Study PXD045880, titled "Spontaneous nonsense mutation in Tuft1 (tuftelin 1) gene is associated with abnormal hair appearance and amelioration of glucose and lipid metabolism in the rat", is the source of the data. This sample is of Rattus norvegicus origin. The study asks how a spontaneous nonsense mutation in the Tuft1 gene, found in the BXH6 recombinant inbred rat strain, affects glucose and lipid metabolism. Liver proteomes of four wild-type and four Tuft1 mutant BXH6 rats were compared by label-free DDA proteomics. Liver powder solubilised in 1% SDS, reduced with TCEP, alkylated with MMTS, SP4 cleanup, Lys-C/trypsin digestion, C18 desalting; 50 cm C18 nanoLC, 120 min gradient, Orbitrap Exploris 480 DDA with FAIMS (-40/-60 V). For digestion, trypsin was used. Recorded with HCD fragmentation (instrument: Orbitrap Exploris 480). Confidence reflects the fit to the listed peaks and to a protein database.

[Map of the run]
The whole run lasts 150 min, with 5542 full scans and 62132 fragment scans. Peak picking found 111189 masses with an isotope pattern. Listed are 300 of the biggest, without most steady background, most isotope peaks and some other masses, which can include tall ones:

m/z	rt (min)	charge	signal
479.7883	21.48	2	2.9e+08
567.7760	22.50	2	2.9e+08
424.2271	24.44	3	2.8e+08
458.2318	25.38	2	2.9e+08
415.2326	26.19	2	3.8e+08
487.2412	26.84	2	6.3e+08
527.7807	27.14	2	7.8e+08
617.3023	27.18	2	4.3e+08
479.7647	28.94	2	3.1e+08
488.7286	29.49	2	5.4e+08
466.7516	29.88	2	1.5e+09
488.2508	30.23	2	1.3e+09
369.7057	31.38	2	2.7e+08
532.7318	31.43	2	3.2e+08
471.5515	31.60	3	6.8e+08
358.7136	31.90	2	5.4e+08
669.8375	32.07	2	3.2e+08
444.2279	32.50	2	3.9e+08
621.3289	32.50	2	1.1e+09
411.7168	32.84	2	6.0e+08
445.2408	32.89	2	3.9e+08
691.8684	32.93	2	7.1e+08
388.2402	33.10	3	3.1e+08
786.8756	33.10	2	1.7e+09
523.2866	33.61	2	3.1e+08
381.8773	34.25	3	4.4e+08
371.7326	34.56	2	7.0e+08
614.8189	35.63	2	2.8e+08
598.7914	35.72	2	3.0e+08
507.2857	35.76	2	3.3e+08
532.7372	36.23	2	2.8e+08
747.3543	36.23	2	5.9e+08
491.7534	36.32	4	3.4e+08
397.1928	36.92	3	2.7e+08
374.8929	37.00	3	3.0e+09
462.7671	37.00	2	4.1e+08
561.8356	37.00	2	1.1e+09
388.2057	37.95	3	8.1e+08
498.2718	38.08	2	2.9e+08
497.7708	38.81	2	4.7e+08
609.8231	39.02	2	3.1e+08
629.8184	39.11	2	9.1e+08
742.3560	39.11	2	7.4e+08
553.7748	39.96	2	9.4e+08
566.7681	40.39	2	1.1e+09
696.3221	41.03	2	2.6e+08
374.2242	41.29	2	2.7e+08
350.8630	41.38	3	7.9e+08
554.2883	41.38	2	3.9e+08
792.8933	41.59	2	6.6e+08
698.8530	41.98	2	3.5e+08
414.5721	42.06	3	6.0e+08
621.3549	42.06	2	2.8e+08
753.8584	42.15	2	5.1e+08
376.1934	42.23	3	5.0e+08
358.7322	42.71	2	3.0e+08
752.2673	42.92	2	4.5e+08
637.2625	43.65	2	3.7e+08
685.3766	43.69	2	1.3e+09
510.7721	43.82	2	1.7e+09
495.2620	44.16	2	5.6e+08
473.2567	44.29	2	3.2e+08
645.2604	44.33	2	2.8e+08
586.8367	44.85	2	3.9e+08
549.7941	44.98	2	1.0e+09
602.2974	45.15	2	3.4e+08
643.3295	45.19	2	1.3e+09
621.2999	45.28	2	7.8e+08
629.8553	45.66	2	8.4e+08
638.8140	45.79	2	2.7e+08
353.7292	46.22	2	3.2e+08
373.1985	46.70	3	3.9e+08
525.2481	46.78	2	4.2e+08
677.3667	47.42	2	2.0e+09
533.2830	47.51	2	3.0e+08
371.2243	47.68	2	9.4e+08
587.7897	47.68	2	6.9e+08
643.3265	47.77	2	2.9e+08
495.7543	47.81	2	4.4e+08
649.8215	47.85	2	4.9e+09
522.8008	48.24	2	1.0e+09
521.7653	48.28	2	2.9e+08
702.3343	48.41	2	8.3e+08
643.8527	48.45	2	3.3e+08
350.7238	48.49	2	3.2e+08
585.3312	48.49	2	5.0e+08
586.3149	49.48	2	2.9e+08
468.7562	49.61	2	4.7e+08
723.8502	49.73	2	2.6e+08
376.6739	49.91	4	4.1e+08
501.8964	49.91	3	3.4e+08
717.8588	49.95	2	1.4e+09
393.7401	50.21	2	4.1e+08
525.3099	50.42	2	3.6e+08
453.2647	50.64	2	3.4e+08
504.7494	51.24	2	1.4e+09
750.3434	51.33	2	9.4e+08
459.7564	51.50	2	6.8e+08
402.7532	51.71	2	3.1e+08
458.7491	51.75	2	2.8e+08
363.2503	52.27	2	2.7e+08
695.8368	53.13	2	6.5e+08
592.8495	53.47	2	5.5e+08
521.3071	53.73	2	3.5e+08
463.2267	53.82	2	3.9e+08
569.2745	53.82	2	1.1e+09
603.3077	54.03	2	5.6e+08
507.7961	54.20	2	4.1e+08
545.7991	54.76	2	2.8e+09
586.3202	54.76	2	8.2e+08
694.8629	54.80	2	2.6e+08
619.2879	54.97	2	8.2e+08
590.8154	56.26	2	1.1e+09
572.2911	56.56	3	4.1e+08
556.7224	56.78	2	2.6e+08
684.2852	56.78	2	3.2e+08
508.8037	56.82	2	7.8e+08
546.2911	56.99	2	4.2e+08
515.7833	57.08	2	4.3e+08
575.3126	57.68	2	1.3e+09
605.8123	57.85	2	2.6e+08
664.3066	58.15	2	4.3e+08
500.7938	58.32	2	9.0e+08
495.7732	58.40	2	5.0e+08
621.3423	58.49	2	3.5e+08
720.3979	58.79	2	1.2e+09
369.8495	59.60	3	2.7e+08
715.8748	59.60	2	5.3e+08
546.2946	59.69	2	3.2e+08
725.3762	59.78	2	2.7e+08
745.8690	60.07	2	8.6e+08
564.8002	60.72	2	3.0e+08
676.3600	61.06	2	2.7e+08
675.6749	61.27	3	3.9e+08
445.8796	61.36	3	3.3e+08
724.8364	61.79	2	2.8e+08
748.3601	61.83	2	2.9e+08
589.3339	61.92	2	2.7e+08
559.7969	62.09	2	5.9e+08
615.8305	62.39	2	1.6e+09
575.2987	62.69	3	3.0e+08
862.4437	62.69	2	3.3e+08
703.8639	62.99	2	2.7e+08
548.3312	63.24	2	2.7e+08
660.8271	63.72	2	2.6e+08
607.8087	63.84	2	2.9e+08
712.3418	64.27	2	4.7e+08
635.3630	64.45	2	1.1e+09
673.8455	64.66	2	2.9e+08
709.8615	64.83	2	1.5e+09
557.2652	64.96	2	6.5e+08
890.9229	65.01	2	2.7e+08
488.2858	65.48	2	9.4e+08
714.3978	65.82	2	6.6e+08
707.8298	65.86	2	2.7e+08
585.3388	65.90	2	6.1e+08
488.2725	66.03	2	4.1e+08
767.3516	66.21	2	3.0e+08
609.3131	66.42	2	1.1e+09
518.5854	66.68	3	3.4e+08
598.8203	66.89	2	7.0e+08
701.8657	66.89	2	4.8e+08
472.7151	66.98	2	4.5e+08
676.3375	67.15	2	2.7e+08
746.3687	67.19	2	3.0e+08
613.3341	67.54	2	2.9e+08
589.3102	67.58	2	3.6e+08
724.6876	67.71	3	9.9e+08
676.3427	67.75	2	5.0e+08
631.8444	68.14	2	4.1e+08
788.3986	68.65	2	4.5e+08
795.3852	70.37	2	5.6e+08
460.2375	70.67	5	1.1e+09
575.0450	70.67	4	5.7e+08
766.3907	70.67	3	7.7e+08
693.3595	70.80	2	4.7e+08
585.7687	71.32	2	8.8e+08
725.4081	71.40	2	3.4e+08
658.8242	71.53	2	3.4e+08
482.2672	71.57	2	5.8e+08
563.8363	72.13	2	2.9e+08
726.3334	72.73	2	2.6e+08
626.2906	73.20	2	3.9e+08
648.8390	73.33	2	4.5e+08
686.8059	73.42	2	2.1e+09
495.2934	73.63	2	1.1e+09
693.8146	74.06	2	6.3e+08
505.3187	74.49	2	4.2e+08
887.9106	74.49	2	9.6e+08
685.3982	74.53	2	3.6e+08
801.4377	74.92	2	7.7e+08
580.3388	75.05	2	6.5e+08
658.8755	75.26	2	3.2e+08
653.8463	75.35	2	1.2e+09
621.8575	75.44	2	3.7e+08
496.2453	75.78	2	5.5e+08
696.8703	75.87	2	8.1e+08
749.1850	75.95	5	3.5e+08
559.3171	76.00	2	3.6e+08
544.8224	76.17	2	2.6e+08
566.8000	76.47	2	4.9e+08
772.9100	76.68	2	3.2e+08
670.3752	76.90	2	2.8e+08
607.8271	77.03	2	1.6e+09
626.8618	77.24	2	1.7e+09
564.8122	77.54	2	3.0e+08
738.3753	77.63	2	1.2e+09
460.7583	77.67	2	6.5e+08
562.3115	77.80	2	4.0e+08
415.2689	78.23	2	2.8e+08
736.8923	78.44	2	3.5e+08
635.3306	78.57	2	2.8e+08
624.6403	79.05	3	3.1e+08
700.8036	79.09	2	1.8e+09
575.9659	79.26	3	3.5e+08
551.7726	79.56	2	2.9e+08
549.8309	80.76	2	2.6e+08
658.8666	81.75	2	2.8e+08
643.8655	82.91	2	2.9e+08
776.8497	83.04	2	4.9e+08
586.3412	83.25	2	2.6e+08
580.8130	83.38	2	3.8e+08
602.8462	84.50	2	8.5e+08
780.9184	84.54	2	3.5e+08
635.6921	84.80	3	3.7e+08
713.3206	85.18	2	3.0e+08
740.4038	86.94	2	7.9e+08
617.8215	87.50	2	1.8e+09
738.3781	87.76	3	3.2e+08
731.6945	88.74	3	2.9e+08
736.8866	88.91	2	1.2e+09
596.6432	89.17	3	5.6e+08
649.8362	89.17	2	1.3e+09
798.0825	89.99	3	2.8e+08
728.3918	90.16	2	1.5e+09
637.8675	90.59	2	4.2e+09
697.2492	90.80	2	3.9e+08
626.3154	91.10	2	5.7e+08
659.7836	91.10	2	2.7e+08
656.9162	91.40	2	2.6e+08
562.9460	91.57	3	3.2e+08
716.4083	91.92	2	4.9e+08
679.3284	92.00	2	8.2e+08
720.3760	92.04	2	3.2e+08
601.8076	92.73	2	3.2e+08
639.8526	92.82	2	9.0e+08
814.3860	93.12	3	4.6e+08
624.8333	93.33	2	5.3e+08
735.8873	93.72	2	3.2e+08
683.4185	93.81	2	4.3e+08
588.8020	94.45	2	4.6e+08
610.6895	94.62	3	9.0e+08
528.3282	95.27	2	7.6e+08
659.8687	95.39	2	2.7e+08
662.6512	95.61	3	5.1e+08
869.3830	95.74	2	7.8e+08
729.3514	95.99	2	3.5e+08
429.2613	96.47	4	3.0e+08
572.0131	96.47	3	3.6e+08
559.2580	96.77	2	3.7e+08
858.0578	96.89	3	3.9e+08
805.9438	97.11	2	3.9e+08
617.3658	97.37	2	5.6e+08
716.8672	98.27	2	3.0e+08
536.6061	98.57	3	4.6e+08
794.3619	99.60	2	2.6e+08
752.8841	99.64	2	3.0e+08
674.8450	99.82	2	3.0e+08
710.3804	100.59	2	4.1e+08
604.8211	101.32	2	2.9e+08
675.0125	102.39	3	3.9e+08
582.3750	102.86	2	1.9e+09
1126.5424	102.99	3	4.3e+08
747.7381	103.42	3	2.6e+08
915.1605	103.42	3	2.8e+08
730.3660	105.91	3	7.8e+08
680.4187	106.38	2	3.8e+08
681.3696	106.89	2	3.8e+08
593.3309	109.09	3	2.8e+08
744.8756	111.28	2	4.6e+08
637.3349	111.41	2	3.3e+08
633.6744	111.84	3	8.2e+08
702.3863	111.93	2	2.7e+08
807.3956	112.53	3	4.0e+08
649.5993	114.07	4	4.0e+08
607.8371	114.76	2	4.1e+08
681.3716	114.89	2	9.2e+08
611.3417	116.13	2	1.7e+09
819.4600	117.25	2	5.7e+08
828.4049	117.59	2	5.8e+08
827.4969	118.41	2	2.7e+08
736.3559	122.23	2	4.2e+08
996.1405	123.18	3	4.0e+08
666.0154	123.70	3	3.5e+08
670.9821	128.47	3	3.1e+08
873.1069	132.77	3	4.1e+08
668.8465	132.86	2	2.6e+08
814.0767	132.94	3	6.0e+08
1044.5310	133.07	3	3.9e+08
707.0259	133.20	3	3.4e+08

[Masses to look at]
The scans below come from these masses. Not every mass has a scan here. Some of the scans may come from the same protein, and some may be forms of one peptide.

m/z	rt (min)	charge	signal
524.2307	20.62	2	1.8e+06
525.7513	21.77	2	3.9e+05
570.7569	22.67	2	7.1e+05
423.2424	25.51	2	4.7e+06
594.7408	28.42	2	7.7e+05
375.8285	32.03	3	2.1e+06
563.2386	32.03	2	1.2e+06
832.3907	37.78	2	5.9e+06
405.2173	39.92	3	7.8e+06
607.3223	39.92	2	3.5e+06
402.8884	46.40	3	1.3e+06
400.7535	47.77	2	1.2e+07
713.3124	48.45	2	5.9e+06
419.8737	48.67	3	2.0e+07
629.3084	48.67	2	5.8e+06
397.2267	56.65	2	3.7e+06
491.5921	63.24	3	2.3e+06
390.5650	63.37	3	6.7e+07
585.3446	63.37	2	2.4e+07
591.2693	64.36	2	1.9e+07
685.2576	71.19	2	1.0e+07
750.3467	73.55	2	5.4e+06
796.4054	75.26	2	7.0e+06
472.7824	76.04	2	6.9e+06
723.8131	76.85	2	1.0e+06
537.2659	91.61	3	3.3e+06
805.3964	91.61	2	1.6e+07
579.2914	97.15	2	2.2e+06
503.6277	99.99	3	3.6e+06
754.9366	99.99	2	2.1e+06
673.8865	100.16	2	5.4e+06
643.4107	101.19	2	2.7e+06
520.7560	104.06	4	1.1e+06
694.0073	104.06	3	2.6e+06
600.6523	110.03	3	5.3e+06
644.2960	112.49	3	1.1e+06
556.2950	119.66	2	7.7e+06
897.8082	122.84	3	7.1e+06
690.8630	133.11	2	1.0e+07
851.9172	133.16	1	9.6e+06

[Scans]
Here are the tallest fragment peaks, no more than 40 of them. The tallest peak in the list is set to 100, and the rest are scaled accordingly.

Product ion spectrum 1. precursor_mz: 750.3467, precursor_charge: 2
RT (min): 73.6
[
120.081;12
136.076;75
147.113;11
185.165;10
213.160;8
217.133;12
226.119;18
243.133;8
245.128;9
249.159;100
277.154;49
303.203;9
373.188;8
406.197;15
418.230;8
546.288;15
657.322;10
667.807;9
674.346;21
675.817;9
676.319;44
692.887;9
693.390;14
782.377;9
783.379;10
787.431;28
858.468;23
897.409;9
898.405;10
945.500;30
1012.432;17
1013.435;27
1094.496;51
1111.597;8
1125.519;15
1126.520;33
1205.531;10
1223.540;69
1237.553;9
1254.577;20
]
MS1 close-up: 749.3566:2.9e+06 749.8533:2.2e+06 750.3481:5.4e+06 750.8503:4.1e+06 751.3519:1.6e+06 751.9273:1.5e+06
Call: YLEC[Methylthio]SALQQDGVK (0.99)
Protein: Rho-related GTP-binding protein RhoG (Rhog, Q32PX6)
Fragment annotation: {"imm Y": 136.076, "y1": 147.113, "internal LE": 243.133, "a2": 249.159, "b2": 277.154, "y3": 303.203, "b3": 406.197, "y4": 418.230, "y5": 546.288, "y6-NH3": 657.322, "y6": 674.346, "y7": 787.431, "y8": 858.468, "y9": 945.500, "y10": 1094.496, "y11-H2O": 1205.531, "y11": 1223.540}

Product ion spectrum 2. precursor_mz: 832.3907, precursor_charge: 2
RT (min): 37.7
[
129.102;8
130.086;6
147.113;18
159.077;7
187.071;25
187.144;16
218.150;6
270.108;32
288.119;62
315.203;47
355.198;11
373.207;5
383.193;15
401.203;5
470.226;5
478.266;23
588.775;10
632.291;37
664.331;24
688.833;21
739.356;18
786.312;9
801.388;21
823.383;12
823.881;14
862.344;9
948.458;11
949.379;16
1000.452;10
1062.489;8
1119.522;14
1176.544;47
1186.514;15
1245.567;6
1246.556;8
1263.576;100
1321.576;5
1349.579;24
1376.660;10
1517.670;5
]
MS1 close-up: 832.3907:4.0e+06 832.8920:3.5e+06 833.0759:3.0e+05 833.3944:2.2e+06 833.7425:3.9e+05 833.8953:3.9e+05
Call: GETISGGNFHGEYPAK (0.99)
Protein: Histidine ammonia-lyase (Hal, P21213)
Fragment annotation: {"y1-H2O": 129.102, "y1-NH3": 130.086, "y1": 147.113, "a2": 159.077, "b2": 187.071, "y2": 218.150, "b3-H2O": 270.108, "b3": 288.119, "y3": 315.203, "a4": 373.207, "b4-H2O": 383.193, "b4": 401.203, "b5-H2O": 470.226, "y4": 478.266, "y11²⁺": 588.775, "y12²⁺": 632.291, "y6": 664.331, "y13²⁺": 688.833, "y14²⁺": 739.356, "y7": 801.388, "precursor-H2O²⁺": 823.383, "precursor-NH3²⁺": 823.881, "y8": 948.458, "b10": 1000.452, "y10": 1119.522, "y11": 1176.544, "b12": 1186.514, "y12-H2O": 1245.567, "y12-NH3": 1246.556, "y12": 1263.576, "a13": 1321.576, "b13": 1349.579, "y13": 1376.660, "b15": 1517.670}

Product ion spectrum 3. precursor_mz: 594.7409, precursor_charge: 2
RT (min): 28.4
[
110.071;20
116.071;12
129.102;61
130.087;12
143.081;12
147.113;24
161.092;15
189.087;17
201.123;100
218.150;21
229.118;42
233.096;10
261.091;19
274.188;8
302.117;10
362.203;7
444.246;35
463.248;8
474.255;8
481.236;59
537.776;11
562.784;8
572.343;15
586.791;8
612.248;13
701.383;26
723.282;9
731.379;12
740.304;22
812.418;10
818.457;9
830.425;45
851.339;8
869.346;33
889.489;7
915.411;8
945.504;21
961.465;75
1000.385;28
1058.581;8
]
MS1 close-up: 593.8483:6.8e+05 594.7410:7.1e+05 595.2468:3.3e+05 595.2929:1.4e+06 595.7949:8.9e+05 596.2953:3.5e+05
Call: STMEQC[Methylthio]TSQK (0.99)
Protein: WASH complex subunit 5 (Washc5, A0A8I6AFP0)
Fragment annotation: {"y1-H2O": 129.102, "y1-NH3": 130.087, "y1": 147.113, "a2": 161.092, "b2": 189.087, "b3-H2O": 302.117, "y3": 362.203, "y4": 463.248, "y5": 612.248, "y6-NH3": 723.282, "y6": 740.304, "y7-H2O": 851.339, "y7": 869.346, "y8": 1000.385}
Apparently also in the isolation window: DIMEEKPEAK, 2+, precursor 595.29. Ions: y2 218.150, b2 229.118, y4 444.246, y5 572.343, y6 701.383, y7 830.425, y8 961.465

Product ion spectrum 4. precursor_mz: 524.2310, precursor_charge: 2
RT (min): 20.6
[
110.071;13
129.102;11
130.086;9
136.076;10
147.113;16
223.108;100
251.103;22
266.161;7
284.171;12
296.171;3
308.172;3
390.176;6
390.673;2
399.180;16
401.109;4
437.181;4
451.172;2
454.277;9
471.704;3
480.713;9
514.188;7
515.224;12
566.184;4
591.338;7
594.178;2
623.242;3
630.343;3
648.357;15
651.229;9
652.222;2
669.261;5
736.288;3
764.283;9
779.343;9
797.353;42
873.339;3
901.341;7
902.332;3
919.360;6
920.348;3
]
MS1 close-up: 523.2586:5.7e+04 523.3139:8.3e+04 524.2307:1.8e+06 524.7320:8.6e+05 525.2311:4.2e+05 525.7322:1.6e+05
Call: SYC[Methylthio]GHGIHK (0.99)
Protein: Methionine aminopeptidase (Metap1, D3ZE72)
Fragment annotation: {"imm H": 110.071, "y1-H2O": 129.102, "y1-NH3": 130.086, "imm Y": 136.076, "y1": 147.113, "a2": 223.108, "b2": 251.103, "y2-H2O": 266.161, "y2": 284.171, "y5²⁺": 296.171, "internal HGI": 308.172, "y7²⁺": 399.180, "internal C[Methylthio]GHG": 401.109, "b8²⁺": 451.172, "y4": 454.277, "y8²⁺": 480.713, "precursor-H2O²⁺": 515.224, "a5": 566.184, "y5": 591.338, "b5": 594.178, "y6": 648.357, "a7": 736.288, "b7": 764.283, "y7": 797.353, "b8": 901.341}

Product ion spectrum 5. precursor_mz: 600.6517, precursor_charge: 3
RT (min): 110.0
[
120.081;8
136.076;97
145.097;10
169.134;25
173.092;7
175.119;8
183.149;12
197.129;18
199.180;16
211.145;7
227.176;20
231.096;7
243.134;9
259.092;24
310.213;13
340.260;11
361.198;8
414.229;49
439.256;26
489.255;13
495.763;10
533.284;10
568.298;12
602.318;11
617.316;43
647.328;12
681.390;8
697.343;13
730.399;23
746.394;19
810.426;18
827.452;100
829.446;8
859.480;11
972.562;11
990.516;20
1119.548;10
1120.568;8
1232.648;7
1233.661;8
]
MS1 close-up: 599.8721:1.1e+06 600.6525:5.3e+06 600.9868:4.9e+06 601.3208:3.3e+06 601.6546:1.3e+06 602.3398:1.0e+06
Call: EEIPVLEYPLQQWR (0.99)
Protein: Peroxisomal acyl-coenzyme A oxidase 3 (Acox3, Q63448)
Fragment annotation: {"imm Y": 136.076, "internal PV-CO": 169.134, "y1": 175.119, "internal IP-CO": 183.149, "internal PV": 197.129, "internal IP": 211.145, "a2": 231.096, "internal EI": 243.134, "b2": 259.092, "internal IPV": 310.213, "y2": 361.198, "y6²⁺": 414.229, "internal EIPV": 439.256, "y3": 489.255, "y7²⁺": 495.763, "b5": 568.298, "internal PVLEY": 602.318, "y4": 617.316, "b6": 681.390, "y5": 730.399, "b7": 810.426, "y6": 827.452, "y7": 990.516, "y8": 1119.548, "y9": 1232.648, "y9 iso1": 1233.661}
Apparently also in the isolation window: LLLLVNPFGGR, 2+, precursor 599.87. Ions: b2 227.176, b3 340.260, y5 533.284, y6 647.328, y7 746.394, y8 859.480, y9 972.562

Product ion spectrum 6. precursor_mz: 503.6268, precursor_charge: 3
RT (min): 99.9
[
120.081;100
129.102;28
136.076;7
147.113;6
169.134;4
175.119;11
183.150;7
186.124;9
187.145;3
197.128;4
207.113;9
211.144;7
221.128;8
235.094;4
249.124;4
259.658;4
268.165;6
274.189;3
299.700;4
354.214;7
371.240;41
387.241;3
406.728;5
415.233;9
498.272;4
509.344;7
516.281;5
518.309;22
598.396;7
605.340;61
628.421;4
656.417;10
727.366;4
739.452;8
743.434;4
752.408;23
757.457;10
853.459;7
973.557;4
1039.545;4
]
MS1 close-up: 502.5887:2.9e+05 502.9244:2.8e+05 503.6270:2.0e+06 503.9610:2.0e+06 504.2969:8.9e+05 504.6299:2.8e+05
Call: KLPLGFTFSFPVR (0.99)
Protein: Hexokinase-4 (Gck, P17712)
Fragment annotation: {"imm F": 120.081, "internal PV-CO": 169.134, "y1": 175.119, "internal LP-CO": 183.150, "y3²⁺": 186.124, "internal PV": 197.128, "internal LP": 211.144, "internal FT-CO": 221.128, "internal FT": 249.124, "y4²⁺": 259.658, "internal PLG": 268.165, "y2": 274.189, "y3-NH3": 354.214, "y3": 371.240, "internal PLGF": 415.233, "b5": 509.344, "internal PLGFT": 516.281, "y4": 518.309, "y5": 605.340, "a6": 628.421, "b6": 656.417, "b7-H2O": 739.452, "y6": 752.408, "b7": 757.457, "y7": 853.459, "b9-H2O": 973.557, "y9-H2O": 1039.545}

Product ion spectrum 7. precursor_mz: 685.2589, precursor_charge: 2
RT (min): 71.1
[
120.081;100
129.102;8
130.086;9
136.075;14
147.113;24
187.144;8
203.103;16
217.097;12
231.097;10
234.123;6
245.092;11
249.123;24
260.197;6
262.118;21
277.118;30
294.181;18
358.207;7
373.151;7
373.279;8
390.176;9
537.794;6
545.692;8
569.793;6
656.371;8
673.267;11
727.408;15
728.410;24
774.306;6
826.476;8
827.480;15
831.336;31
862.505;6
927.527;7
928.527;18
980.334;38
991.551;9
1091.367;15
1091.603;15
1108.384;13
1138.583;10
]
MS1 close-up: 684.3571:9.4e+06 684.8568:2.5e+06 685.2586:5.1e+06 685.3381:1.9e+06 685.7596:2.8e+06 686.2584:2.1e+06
Call: FNQC[Methylthio]GTC[Methylthio]TEFK (0.99)
Protein: Cathepsin Z (Ctsz, Q9R1T3)
Fragment annotation: {"imm F": 120.081, "y1-H2O": 129.102, "y1-NH3": 130.086, "y1": 147.113, "a2": 234.123, "b2-NH3": 245.092, "internal EF-CO": 249.123, "b2": 262.118, "internal EF": 277.118, "y2": 294.181, "b3-NH3": 373.151, "b3": 390.176, "y9-H2O²⁺": 545.692, "y5": 673.267, "y7": 831.336, "y8": 980.334, "y9-NH3": 1091.367, "y9": 1108.384}
Apparently also in the isolation window: TEM[Oxidation]ENEFVLIK, 2+, precursor 684.84. Ions: b2 231.097, y2 260.197, y3 373.279, y7 862.505, y8 991.551, y9 1138.583

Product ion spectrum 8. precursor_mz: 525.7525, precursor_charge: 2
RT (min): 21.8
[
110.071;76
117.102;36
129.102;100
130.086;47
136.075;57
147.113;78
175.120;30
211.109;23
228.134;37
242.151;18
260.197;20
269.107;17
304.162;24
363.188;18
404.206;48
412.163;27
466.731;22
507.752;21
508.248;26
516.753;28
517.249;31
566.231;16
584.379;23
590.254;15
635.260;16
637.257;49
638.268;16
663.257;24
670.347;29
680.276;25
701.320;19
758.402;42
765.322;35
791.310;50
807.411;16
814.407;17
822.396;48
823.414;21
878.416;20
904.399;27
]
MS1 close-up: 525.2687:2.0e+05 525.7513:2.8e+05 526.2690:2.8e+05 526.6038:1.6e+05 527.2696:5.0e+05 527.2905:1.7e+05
Call: ATLQAM[Oxidation]DER (0.90)
Protein: Kynurenine--oxoglutarate transaminase 1 (Kyat1, Q08415)
Fragment annotation: {"y1": 175.120, "y2": 304.162, "y4": 566.231, "y5": 637.257, "y6-CH4SO": 701.320, "y6": 765.322, "y7-CH4SO": 814.407, "y7": 878.416}

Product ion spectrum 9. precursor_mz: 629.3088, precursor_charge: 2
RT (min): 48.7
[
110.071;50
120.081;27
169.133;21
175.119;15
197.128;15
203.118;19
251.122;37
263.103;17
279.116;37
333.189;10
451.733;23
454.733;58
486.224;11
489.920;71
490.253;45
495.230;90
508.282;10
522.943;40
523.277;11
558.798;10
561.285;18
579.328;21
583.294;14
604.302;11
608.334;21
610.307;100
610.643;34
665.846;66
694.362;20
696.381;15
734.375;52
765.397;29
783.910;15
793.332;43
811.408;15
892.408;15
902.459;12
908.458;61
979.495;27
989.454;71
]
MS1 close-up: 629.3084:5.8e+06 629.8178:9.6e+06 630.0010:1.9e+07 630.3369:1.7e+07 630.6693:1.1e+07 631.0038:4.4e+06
Call: FMAPDIEAAHR (0.99)
Protein: Histidine ammonia-lyase (Hal, P21213)
Fragment annotation: {"imm H": 110.071, "imm F": 120.081, "y1": 175.119, "a2": 251.122, "b2": 279.116, "y8²⁺": 454.733, "y9²⁺": 490.253, "y5": 583.294, "y6": 696.381, "y7": 811.408, "y8": 908.458, "y9": 979.495}

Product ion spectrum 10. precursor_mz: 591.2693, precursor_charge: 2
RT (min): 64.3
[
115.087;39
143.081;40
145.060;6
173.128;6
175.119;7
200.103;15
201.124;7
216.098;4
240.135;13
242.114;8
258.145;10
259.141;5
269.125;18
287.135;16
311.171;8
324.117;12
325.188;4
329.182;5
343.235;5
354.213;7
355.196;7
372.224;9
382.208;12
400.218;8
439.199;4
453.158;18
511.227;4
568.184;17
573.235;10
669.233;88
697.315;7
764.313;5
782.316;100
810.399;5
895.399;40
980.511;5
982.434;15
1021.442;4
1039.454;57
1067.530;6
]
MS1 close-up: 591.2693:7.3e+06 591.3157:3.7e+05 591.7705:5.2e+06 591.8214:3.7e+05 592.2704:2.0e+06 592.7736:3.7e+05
Call: AAGSLLTDEC[Methylthio]R (0.99)
Protein: ADP-ribose glycohydrolase MACROD1 (Macrod1, Q8K4G6)
Fragment annotation: {"a2": 115.087, "b2": 143.081, "internal GS": 145.060, "internal SL-CO": 173.128, "y1": 175.119, "b3": 200.103, "internal SL": 201.124, "internal AGS": 216.098, "internal GSL-H2O": 240.135, "internal GSL": 258.145, "a4": 259.141, "b4-H2O": 269.125, "b4": 287.135, "y2": 324.117, "internal AGSL": 329.182, "a5": 372.224, "b5-H2O": 382.208, "b5": 400.218, "y7-H2O²⁺": 439.199, "y3": 453.158, "y9-H2O²⁺": 511.227, "y4": 568.184, "y5": 669.233, "y6-H2O": 764.313, "y6": 782.316, "y7": 895.399, "y8": 982.434, "y9-H2O": 1021.442, "y9": 1039.454}

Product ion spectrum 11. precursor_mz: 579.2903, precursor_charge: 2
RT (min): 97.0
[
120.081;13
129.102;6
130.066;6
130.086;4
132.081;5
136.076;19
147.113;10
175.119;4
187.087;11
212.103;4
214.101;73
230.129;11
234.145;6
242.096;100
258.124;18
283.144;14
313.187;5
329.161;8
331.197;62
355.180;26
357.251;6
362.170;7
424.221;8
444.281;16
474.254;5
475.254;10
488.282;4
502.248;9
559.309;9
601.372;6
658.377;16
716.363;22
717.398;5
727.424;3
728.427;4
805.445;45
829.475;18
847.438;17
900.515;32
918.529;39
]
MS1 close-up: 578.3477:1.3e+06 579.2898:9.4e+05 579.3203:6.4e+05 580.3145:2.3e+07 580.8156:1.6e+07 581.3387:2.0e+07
Call: YFPDMFPIK (0.90)
Protein: Scavenger receptor class B member 1 (Scarb1, P97943)
Fragment annotation: {"imm F": 120.081, "y1-H2O": 129.102, "y1-NH3": 130.086, "imm Y": 136.076, "y1": 147.113, "a2": 283.144, "y3": 357.251, "y7²⁺": 424.221, "y7": 847.438}
Apparently also in the isolation window: AWALDIAELR, 2+, precursor 579.32. Ions: y1 175.119, b2 258.124, b3 329.161, y4 488.282, y7 829.475, y8 900.515

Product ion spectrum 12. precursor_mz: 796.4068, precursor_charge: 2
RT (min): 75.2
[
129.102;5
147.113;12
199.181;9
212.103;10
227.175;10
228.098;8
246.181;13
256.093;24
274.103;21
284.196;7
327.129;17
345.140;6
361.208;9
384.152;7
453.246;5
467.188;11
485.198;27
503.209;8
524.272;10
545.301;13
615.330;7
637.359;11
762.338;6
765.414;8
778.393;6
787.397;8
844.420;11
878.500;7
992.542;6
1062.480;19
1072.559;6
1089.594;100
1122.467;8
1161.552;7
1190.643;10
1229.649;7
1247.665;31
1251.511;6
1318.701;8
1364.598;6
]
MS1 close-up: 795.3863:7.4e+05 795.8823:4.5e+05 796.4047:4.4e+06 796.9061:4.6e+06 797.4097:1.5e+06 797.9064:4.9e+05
Call: DGTAGTPNLQLYDVK (0.99)
Protein: Eukaryotic translation initiation factor 2A (Eif2a, A0A8I6GH40)
Fragment annotation: {"y1-H2O": 129.102, "y1": 147.113, "internal PN": 212.103, "y2": 246.181, "b3-H2O": 256.093, "b3": 274.103, "b4-H2O": 327.129, "b4": 345.140, "y3": 361.208, "b5-H2O": 384.152, "internal PNLQ": 453.246, "b6-H2O": 485.198, "b6": 503.209, "y4": 524.272, "y9²⁺": 545.301, "y11-H2O²⁺": 615.330, "y5": 637.359, "y6": 765.414, "precursor-H2O²⁺": 787.397, "y7": 878.500, "y8": 992.542, "y9-NH3": 1072.559, "y9": 1089.594, "y10": 1190.643, "y11-H2O": 1229.649, "y11": 1247.665, "y12": 1318.701}

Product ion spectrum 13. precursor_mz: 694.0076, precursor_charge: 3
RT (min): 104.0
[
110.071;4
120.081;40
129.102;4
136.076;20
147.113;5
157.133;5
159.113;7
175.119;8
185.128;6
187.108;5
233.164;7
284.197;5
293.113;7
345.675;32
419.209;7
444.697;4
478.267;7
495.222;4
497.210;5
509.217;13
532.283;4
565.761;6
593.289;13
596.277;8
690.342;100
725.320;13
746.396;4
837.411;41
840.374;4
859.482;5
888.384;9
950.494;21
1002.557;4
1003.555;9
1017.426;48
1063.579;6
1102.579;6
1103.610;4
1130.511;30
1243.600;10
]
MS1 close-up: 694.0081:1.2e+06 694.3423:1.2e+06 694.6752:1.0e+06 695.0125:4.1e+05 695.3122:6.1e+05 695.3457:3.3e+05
Call: GSSHQVEYEILFPGC[Methylthio]VLR (0.99)
Protein: SEC14-like protein 2 (Sec14l2, Q99MS0) (or a close relative)
Fragment annotation: {"imm H": 110.071, "imm F": 120.081, "imm Y": 136.076, "y1": 175.119, "internal EY": 293.113, "y6²⁺": 345.675, "y7²⁺": 419.209, "b8²⁺": 444.697, "b5": 497.210, "b9²⁺": 509.217, "b10²⁺": 565.761, "y5": 593.289, "b6": 596.277, "y6": 690.342, "b7": 725.320, "y7": 837.411, "b8": 888.384, "y8": 950.494, "b9": 1017.426, "y9": 1063.579, "b10": 1130.511, "b11": 1243.600}

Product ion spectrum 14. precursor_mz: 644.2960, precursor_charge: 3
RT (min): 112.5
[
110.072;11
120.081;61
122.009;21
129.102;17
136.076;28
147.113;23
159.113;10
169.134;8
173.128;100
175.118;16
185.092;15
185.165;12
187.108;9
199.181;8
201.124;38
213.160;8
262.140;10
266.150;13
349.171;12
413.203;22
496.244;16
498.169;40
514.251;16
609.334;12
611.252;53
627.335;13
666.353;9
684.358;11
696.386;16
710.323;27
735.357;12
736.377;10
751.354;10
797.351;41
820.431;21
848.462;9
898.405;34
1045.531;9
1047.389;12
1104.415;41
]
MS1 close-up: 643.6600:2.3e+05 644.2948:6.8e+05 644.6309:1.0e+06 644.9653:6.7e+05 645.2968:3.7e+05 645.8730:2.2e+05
Call: SLPSVETLGC[Methylthio]TSVIC[Methylthio]SDK (0.95)
Protein: Sarcoplasmic/endoplasmic reticulum calcium ATPase 2 (Atp2a2, P11507) (or a close relative)
Fragment annotation: {"y1-H2O": 129.102, "y1": 147.113, "internal SV-CO": 159.113, "a2": 173.128, "internal PS": 185.092, "internal VI-CO": 185.165, "internal SV": 187.108, "b2": 201.124, "internal VI": 213.160, "y2": 262.140, "y3": 349.171, "internal PSVE": 413.203, "y4": 498.169, "internal PSVET": 514.251, "y5": 611.252, "internal PSVETL": 627.335, "y6": 710.323, "y7": 797.351, "y8": 898.405, "y9": 1047.389, "y10": 1104.415}

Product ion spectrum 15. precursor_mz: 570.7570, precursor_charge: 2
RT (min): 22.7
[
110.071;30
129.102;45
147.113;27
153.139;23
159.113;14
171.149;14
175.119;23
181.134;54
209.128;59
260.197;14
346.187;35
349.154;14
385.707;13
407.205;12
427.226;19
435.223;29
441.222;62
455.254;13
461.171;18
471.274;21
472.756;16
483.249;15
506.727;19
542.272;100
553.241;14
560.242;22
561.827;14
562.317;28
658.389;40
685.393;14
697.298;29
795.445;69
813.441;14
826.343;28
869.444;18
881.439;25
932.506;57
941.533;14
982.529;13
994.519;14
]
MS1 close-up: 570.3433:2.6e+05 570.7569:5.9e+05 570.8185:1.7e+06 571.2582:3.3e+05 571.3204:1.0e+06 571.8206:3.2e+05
Call: GASVEHVC[Methylthio]HR (0.99)
Protein: Developmentally-regulated GTP-binding protein 2 (Drg2, A6HF46)
Fragment annotation: {"imm H": 110.071, "y1": 175.119, "y5²⁺": 349.154, "y3": 461.171, "y8²⁺": 506.727, "y4": 560.242, "y5": 697.298, "y6": 826.343}

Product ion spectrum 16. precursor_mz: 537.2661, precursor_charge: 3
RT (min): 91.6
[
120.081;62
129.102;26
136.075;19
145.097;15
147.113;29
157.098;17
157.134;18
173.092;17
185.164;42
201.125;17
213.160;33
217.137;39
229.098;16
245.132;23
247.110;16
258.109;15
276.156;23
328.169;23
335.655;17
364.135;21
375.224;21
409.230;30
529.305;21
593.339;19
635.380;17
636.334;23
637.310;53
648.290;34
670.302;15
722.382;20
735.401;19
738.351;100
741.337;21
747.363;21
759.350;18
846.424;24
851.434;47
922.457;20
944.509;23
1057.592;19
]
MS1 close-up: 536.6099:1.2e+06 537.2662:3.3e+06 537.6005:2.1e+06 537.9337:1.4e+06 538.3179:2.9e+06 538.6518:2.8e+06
Call: VGEATETALTC[Methylthio]LVEK (0.99)
Protein: Sarcoplasmic/endoplasmic reticulum calcium ATPase 2 (Atp2a2, P11507) (or a close relative)
Fragment annotation: {"a2": 129.102, "y1": 147.113, "b2": 157.098, "internal GEA": 258.109, "y2": 276.156, "internal LTC[Methylthio]": 364.135, "y3": 375.224, "y5": 637.310, "b7-H2O": 670.302, "y6": 738.351, "b8-H2O": 741.337, "b8": 759.350, "y7": 851.434}

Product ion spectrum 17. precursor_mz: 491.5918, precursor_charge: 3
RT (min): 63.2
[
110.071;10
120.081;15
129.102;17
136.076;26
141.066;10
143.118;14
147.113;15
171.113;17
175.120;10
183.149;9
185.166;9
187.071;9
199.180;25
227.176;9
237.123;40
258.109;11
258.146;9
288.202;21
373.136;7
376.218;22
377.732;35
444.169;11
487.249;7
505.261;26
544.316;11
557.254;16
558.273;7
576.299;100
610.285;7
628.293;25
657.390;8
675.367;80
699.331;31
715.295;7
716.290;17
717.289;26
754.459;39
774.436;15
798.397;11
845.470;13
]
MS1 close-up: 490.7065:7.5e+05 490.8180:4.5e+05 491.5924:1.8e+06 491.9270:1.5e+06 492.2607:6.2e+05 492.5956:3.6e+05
Call: ADADLAAATGLEQVK (0.99)
Protein: Protein CUSTOS (Custos, Q5I034)
Fragment annotation: {"y1-H2O": 129.102, "y1": 147.113, "b2": 187.071, "b3": 258.109, "b4": 373.136, "b6": 557.254, "b7-H2O": 610.285, "b7": 628.293, "b8": 699.331, "y7": 774.436, "y8": 845.470}

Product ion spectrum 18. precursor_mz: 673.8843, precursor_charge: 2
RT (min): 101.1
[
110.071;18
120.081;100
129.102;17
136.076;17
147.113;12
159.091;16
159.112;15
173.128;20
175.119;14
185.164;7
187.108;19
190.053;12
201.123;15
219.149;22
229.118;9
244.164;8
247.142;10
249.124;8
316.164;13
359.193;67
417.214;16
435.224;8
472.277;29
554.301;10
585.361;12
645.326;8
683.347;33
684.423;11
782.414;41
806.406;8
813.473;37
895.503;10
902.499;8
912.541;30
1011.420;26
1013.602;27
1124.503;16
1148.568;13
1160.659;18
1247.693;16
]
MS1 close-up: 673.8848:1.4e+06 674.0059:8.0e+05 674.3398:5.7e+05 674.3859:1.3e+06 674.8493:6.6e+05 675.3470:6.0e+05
Call: VSFTVEVLLPDK (0.99)
Protein: SEC14-like protein 2 (Sec14l2, Q99MS0)
Fragment annotation: {"imm F": 120.081, "y1-H2O": 129.102, "y1": 147.113, "a2": 159.112, "internal TV-CO": 173.128, "b2": 187.108, "internal TV": 201.123, "internal VE": 229.118, "internal FT": 249.124, "b3-H2O": 316.164, "y3": 359.193, "b4-H2O": 417.214, "b4": 435.224, "y4": 472.277, "y5": 585.361, "b6-H2O": 645.326, "y6": 684.423, "y7": 813.473, "y8": 912.541, "y10": 1160.659, "y11": 1247.693}

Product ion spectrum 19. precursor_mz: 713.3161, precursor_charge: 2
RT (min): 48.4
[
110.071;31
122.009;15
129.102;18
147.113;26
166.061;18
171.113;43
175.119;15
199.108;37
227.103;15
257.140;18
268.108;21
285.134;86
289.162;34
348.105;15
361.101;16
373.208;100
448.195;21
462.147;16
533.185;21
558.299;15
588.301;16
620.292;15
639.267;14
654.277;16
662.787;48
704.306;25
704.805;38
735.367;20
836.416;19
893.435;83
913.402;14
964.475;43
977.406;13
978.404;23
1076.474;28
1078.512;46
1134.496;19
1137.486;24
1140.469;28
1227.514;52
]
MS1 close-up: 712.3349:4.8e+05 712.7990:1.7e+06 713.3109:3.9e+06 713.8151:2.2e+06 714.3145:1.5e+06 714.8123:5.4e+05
Call: TPC[Methylthio]NAGTFSQPEK (0.99)
Protein: BUB3 mitotic checkpoint protein (Bub3, A0A8I5ZYB5)
Fragment annotation: {"y1-H2O": 129.102, "y1": 147.113, "a2": 171.113, "b2": 199.108, "internal PE": 227.103, "b3": 348.105, "internal PC[Methylthio]N": 361.101, "y3": 373.208, "b4": 462.147, "b5": 533.185, "y5": 588.301, "y12-NH3²⁺": 654.277, "y12²⁺": 662.787, "precursor-H2O²⁺": 704.306, "precursor-NH3²⁺": 704.805, "y6": 735.367, "y7": 836.416, "y8": 893.435, "y9": 964.475, "y10": 1078.512, "y11": 1227.514}

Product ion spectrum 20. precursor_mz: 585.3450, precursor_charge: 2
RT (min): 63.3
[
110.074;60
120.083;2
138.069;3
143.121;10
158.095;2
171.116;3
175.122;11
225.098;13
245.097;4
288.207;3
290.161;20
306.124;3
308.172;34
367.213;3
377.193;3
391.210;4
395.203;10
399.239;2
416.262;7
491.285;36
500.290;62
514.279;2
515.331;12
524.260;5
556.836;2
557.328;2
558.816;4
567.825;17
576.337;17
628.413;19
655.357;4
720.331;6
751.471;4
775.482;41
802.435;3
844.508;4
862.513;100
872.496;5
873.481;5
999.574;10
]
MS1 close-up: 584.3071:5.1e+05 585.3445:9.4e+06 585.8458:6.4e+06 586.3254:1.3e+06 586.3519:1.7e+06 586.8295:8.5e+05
Call: GLHSFLVQIR (0.99)
Protein: Peroxisomal acyl-coenzyme A oxidase 3 (Acox3, Q63448)
Fragment annotation: {"imm H": 110.074, "imm F": 120.083, "y1-NH3": 158.095, "b2": 171.116, "y1": 175.122, "internal HS": 225.098, "y2": 288.207, "b3-H2O": 290.161, "b3": 308.172, "b4-H2O": 377.193, "b4": 395.203, "y3-NH3": 399.239, "y3": 416.262, "y8-H2O²⁺": 491.285, "y8²⁺": 500.290, "y4": 515.331, "b5-H2O": 524.260, "y9²⁺": 556.836, "precursor-H2O²⁺": 576.337, "y5": 628.413, "b6": 655.357, "y6": 775.482, "y7-H2O": 844.508, "y7": 862.513, "y8": 999.574}

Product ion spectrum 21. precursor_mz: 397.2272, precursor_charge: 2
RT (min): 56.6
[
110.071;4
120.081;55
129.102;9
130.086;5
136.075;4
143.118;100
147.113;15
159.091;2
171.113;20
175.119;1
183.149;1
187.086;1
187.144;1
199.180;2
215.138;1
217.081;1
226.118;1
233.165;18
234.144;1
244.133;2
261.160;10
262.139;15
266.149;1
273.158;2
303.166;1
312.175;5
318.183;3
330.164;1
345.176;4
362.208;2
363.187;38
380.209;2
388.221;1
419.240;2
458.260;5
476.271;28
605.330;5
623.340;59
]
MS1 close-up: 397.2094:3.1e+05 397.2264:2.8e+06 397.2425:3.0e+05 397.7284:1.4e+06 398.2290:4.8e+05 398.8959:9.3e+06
Call: GLFLTDK (0.99)
Protein: Cytochrome P450, family 39, subfamily a, polypeptide 1 (Cyp39a1, D4AE09)
Fragment annotation: {"imm F": 120.081, "y1-H2O": 129.102, "y1-NH3": 130.086, "a2": 143.118, "y1": 147.113, "b2": 171.113, "internal LT-CO": 187.144, "internal LT": 215.138, "internal TD": 217.081, "internal LF-CO": 233.165, "internal LF": 261.160, "y2": 262.139, "y5-H2O²⁺": 303.166, "y5²⁺": 312.175, "b3": 318.183, "internal LTD": 330.164, "y3-H2O": 345.176, "internal FLT": 362.208, "y3": 363.187, "precursor-H2O²⁺": 388.221, "y4-H2O": 458.260, "y4": 476.271, "y5-H2O": 605.330, "y5": 623.340}

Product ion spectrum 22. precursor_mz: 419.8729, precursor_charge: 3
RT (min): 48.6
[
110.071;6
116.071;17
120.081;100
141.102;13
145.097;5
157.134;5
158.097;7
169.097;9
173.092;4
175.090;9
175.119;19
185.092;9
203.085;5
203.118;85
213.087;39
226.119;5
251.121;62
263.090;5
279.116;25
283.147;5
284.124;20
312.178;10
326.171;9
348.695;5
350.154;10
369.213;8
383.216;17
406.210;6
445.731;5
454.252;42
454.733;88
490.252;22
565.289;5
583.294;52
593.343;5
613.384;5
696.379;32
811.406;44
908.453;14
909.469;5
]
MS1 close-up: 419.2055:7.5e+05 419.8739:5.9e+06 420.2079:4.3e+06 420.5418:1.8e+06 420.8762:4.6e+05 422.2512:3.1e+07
The same neutral mass as scan 9, in a different charge state and at about the same time. The peaks in common include scan 9's b2, y1, y5, y6, y7, y8, y8²⁺ and y9²⁺.
Call: FMAPDIEAAHR (0.99)
Protein: Histidine ammonia-lyase (Hal, P21213)
Fragment annotation: {"imm H": 110.071, "imm F": 120.081, "internal AP-CO": 141.102, "internal AP": 169.097, "internal MA-CO": 175.090, "y1": 175.119, "internal PD-CO": 185.092, "internal MA": 203.085, "internal PD": 213.087, "a2": 251.121, "b2": 279.116, "y5-H2O²⁺": 283.147, "internal APD": 284.124, "y2": 312.178, "internal PDI": 326.171, "y6²⁺": 348.695, "b3": 350.154, "y3": 383.216, "y7²⁺": 406.210, "y8-H2O²⁺": 445.731, "y4": 454.252, "y8²⁺": 454.733, "y9²⁺": 490.252, "y5-H2O": 565.289, "y5": 583.294, "y6": 696.379, "y7": 811.406, "y8": 908.453}

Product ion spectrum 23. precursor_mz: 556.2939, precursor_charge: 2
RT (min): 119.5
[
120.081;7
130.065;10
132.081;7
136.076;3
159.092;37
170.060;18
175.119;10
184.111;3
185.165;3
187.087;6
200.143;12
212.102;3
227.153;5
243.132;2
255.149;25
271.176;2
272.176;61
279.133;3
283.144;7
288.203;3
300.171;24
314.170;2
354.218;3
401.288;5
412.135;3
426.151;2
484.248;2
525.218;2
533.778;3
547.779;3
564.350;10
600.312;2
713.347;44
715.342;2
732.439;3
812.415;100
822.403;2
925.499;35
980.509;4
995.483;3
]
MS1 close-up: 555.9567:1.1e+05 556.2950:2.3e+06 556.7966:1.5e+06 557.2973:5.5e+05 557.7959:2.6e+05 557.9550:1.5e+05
Call: WLVC[Methylthio]YLLR (0.99)
Protein: Peroxisomal acyl-coenzyme A oxidase 3 (Acox3, Q63448)
Fragment annotation: {"imm Y": 136.076, "imm W": 159.092, "y1": 175.119, "y2-NH3": 271.176, "a2": 272.176, "y2": 288.203, "b2": 300.171, "y3": 401.288, "internal VC[Methylthio]Y": 412.135, "internal C[Methylthio]YL": 426.151, "internal LVC[Methylthio]Y": 525.218, "precursor-NH3²⁺": 547.779, "y4": 564.350, "y5": 713.347, "y6": 812.415, "y7": 925.499}

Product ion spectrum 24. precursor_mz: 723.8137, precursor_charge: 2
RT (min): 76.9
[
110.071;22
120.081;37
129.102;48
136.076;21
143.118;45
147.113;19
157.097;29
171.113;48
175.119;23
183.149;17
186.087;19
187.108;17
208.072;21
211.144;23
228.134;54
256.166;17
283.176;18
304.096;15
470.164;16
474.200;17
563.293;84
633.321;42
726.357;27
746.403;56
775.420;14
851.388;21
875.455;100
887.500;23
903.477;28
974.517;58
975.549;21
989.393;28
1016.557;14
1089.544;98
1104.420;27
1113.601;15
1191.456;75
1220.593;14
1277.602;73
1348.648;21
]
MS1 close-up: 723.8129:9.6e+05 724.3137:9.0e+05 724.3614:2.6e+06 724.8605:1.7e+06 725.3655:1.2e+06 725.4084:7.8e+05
Call: GVVSDNC[Methylthio]YPFSGR (0.99)
Protein: Tubulointerstitial nephritis antigen-like (Tinagl1, Q9EQT5)
Fragment annotation: {"imm F": 120.081, "a2": 129.102, "imm Y": 136.076, "b2": 157.097, "y1": 175.119, "b3": 256.166, "y5": 563.293, "y6": 726.357, "y8": 989.393, "y9": 1104.420, "y10": 1191.456}

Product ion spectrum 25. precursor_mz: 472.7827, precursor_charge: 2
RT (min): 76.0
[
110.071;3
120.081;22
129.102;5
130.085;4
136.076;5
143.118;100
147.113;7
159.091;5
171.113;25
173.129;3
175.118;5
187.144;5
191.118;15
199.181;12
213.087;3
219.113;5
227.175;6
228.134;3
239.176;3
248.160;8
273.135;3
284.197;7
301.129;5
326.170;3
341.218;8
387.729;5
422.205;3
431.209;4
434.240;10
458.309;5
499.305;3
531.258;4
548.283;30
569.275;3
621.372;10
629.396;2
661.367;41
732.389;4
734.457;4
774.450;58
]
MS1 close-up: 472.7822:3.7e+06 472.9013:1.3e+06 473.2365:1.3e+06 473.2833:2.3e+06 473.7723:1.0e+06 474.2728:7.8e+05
Call: GILLNWTK (0.99)
Protein: Hexokinase-4 (Gck, P17712) (or a close relative)
Fragment annotation: {"y1-H2O": 129.102, "y1-NH3": 130.085, "a2": 143.118, "y1": 147.113, "imm W": 159.091, "b2": 171.113, "internal IL-CO": 199.181, "internal IL": 227.175, "internal LN": 228.134, "y2": 248.160, "internal NW-CO": 273.135, "b3": 284.197, "internal NW": 301.129, "internal LLN": 341.218, "y6²⁺": 387.729, "y3": 434.240, "y4-NH3": 531.258, "y4": 548.283, "y5": 661.367, "y6": 774.450}

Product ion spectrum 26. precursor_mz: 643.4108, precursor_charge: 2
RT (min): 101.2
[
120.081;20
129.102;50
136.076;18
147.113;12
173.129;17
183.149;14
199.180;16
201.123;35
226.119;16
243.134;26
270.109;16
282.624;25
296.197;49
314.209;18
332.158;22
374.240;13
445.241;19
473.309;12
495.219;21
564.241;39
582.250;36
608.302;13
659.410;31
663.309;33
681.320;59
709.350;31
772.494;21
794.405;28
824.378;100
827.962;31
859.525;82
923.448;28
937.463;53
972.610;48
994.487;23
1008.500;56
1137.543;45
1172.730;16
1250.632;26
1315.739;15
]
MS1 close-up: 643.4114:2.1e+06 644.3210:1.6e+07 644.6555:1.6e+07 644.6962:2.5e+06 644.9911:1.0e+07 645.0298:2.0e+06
Call: ISIISISVVNLK (0.99)
Protein: Peroxisomal acyl-coenzyme A oxidase 3 (Acox3, Q63448)
Fragment annotation: {"y1-H2O": 129.102, "y1": 147.113, "a2": 173.129, "b2": 201.123, "b3-H2O": 296.197, "b3": 314.209, "y3": 374.240, "y4": 473.309, "y6": 659.410, "y7": 772.494, "y8": 859.525, "y9": 972.610, "y11": 1172.730}

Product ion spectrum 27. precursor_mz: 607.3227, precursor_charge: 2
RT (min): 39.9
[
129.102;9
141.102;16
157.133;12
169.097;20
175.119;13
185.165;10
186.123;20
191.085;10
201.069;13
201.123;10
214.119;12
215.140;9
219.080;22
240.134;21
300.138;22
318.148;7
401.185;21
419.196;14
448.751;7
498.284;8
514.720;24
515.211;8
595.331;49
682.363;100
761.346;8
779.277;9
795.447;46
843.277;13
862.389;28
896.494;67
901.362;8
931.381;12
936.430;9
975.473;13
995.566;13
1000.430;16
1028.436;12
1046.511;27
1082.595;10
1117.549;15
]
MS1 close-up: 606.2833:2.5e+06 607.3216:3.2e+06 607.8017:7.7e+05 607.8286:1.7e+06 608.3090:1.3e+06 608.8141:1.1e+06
Call: MSVTISPVSHR (0.99)
Protein: Cytochrome P450 2J3 (Cyp2j3, P51590)
Fragment annotation: {"y1": 175.119, "a2": 191.085, "b2-H2O": 201.069, "internal VT": 201.123, "internal TI": 215.140, "b2": 219.080, "b3-H2O": 300.138, "b3": 318.148, "b4-H2O": 401.185, "b4": 419.196, "y8²⁺": 448.751, "y5": 595.331, "y6": 682.363, "y7": 795.447, "y8": 896.494, "y9": 995.566, "y10": 1082.595}

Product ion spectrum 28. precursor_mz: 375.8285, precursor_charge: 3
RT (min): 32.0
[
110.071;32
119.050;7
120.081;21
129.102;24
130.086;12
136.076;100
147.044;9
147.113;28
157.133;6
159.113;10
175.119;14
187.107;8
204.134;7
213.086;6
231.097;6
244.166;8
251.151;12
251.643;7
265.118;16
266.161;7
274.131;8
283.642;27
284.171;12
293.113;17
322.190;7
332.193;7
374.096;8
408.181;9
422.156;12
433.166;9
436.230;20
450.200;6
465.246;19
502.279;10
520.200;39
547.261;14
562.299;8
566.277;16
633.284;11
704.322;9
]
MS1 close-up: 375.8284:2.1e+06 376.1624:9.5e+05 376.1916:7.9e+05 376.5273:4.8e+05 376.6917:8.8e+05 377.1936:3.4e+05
Call: YEEAISC[Methylthio]HK (0.99)
Protein: Nuclear receptor-binding factor 2 (Nrbf2, Q9QYK3)
Fragment annotation: {"imm H": 110.071, "y1-H2O": 129.102, "y1-NH3": 130.086, "imm Y": 136.076, "y1": 147.113, "a2": 265.118, "y2-H2O": 266.161, "y2": 284.171, "b2": 293.113, "internal SC[Methylthio]H": 374.096, "y7-H2O²⁺": 408.181, "b3": 422.156, "y3": 433.166, "y4": 520.200, "y5": 633.284, "y6": 704.322}

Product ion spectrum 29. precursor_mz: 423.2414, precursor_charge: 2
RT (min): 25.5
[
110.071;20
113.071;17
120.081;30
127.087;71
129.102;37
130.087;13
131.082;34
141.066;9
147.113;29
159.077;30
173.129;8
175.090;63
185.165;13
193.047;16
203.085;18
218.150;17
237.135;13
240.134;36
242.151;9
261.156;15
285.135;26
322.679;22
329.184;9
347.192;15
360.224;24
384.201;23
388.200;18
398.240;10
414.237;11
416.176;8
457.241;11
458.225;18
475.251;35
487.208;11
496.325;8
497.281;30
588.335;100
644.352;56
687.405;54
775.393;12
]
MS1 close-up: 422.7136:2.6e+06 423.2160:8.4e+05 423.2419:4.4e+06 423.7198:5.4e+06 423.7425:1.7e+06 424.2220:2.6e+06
Call: GTVLQEAK (0.98)
Protein: Scavenger receptor class B member 1 (Scarb1, P97943)
Fragment annotation: {"y1-H2O": 129.102, "y1-NH3": 130.087, "a2": 131.082, "b2-H2O": 141.066, "y1": 147.113, "b2": 159.077, "y2": 218.150, "b3-H2O": 240.134, "internal LQ": 242.151, "y3-H2O": 329.184, "y3": 347.192, "precursor-H2O²⁺": 414.237, "y4-H2O": 457.241, "y4-NH3": 458.225, "y4": 475.251, "y5": 588.335, "y6": 687.405}

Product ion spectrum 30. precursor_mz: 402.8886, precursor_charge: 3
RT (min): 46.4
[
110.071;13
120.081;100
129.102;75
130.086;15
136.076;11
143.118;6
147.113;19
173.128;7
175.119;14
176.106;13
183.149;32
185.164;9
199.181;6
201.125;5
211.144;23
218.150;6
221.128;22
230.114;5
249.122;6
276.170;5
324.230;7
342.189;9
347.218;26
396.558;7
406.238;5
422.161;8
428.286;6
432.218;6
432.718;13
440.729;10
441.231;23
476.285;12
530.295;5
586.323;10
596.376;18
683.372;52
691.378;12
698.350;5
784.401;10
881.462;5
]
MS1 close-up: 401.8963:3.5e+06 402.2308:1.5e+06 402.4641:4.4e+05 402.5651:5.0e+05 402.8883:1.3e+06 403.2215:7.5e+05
Call: FTFKPPVNEK (0.99)
Protein: Cytochrome P450 2J3 (Cyp2j3, P51590)
Fragment annotation: {"imm F": 120.081, "y1-H2O": 129.102, "y1-NH3": 130.086, "y1": 147.113, "a2": 221.128, "b2": 249.122, "y6²⁺": 342.189, "y7²⁺": 406.238, "y9²⁺": 530.295, "y5": 586.323, "y6": 683.372}

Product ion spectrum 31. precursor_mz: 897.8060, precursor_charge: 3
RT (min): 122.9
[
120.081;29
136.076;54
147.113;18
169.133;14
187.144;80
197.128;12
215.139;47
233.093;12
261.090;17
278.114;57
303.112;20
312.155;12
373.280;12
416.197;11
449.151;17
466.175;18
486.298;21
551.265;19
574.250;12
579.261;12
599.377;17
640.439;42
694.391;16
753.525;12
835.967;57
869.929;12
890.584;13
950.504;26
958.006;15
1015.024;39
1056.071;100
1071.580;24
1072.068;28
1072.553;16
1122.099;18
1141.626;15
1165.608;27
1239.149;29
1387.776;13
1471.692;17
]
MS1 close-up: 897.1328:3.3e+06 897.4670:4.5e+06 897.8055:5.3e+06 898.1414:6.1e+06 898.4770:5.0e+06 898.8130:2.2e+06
Call: TIFSTLENDPLFARPFGADLPLEK (0.90)
Protein: Peroxisomal acyl-coenzyme A oxidase 3 (Acox3, Q63448)
Fragment annotation: {"imm F": 120.081, "y1": 147.113, "a2": 187.144, "b2-H2O": 197.128, "b2": 215.139, "y4": 486.298, "y5": 599.377, "y15²⁺": 835.967, "y17²⁺": 950.504, "y18²⁺": 1015.024, "y19²⁺": 1071.580, "y20²⁺": 1122.099, "y21²⁺": 1165.608, "y22²⁺": 1239.149}

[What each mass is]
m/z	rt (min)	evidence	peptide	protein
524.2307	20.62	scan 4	SYC[Methylthio]GHGIHK	Metap1
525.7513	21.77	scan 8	ATLQAM[Oxidation]DER	Kyat1
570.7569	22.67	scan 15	GASVEHVC[Methylthio]HR	Drg2
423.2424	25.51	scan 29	GTVLQEAK	Scarb1
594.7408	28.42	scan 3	STMEQC[Methylthio]TSQK	Washc5
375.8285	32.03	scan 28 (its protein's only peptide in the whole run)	YEEAISC[Methylthio]HK	Nrbf2 (rests on one peptide)
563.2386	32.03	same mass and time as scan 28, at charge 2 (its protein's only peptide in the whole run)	YEEAISC[Methylthio]HK	Nrbf2 (rests on one peptide)
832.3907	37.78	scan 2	GETISGGNFHGEYPAK	Hal
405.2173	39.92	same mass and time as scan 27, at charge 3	MSVTISPVSHR	Cyp2j3
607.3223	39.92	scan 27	MSVTISPVSHR	Cyp2j3
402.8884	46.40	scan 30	FTFKPPVNEK	Cyp2j3
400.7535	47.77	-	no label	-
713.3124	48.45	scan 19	TPC[Methylthio]NAGTFSQPEK	Bub3
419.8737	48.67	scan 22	FMAPDIEAAHR	Hal
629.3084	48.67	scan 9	FMAPDIEAAHR	Hal
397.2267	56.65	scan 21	GLFLTDK	Cyp39a1
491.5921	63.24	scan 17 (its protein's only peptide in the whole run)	ADADLAAATGLEQVK	Custos (rests on one peptide)
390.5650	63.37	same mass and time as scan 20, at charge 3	GLHSFLVQIR	Acox3
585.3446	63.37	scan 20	GLHSFLVQIR	Acox3
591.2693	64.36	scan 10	AAGSLLTDEC[Methylthio]R	Macrod1
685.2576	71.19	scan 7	FNQC[Methylthio]GTC[Methylthio]TEFK	Ctsz
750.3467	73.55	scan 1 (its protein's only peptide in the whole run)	YLEC[Methylthio]SALQQDGVK	Rhog (rests on one peptide)
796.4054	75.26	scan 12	DGTAGTPNLQLYDVK	Eif2a
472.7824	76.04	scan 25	GILLNWTK	Gck (or a close relative)
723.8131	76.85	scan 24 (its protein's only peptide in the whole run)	GVVSDNC[Methylthio]YPFSGR	Tinagl1 (rests on one peptide)
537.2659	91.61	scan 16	VGEATETALTC[Methylthio]LVEK	Atp2a2 (or a close relative)
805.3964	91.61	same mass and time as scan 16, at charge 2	VGEATETALTC[Methylthio]LVEK	Atp2a2 (or a close relative)
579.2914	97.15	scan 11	YFPDMFPIK	Scarb1
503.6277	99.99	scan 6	KLPLGFTFSFPVR	Gck
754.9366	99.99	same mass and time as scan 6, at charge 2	KLPLGFTFSFPVR	Gck
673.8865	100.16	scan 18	VSFTVEVLLPDK	Sec14l2
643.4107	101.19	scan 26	ISIISISVVNLK	Acox3
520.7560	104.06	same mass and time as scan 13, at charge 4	GSSHQVEYEILFPGC[Methylthio]VLR	Sec14l2 (or a close relative)
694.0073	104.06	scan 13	GSSHQVEYEILFPGC[Methylthio]VLR	Sec14l2 (or a close relative)
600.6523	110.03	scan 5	EEIPVLEYPLQQWR	Acox3
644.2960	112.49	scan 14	SLPSVETLGC[Methylthio]TSVIC[Methylthio]SDK	Atp2a2 (or a close relative)
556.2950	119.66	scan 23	WLVC[Methylthio]YLLR	Acox3
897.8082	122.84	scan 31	TIFSTLENDPLFARPFGADLPLEK	Acox3
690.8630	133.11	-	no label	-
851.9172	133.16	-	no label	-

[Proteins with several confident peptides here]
- Scans 2, 9 and 22: 2 peptides of Histidine ammonia-lyase (Hal, P21213). These scans cover residues 436-451 and 595-605 of its 657 residues.
- Scans 5, 20, 23, 26 and 31: 5 peptides of Peroxisomal acyl-coenzyme A oxidase 3 (Acox3, Q63448). These scans cover residues 50-73, 222-231, 309-320, 342-355 and 520-527 of its 700 residues.
- Scans 6 and 25: 2 peptides of Hexokinase-4 (Gck, P17712). These scans cover residues 143-155 and 162-169 of its 465 residues. 1 of the peptides could also come from a close relative.
- Scans 11 and 29: 2 peptides of Scavenger receptor class B member 1 (Scarb1, P97943). These scans cover residues 194-202 and 501-508 of its 509 residues.
- Scans 13 and 18: 2 peptides of SEC14-like protein 2 (Sec14l2, Q99MS0). These scans cover residues 287-304 and 377-388 of its 403 residues. 1 of the peptides could also come from a close relative.
- Scans 14 and 16: 2 peptides of Sarcoplasmic/endoplasmic reticulum calcium ATPase 2 (Atp2a2, P11507). These scans cover residues 335-352 and 437-451 of its 1043 residues. Each could also come from a close relative.
- Scans 27 and 30: 2 peptides of Cytochrome P450 2J3 (Cyp2j3, P51590). These scans cover residues 469-478 and 485-495 of its 502 residues.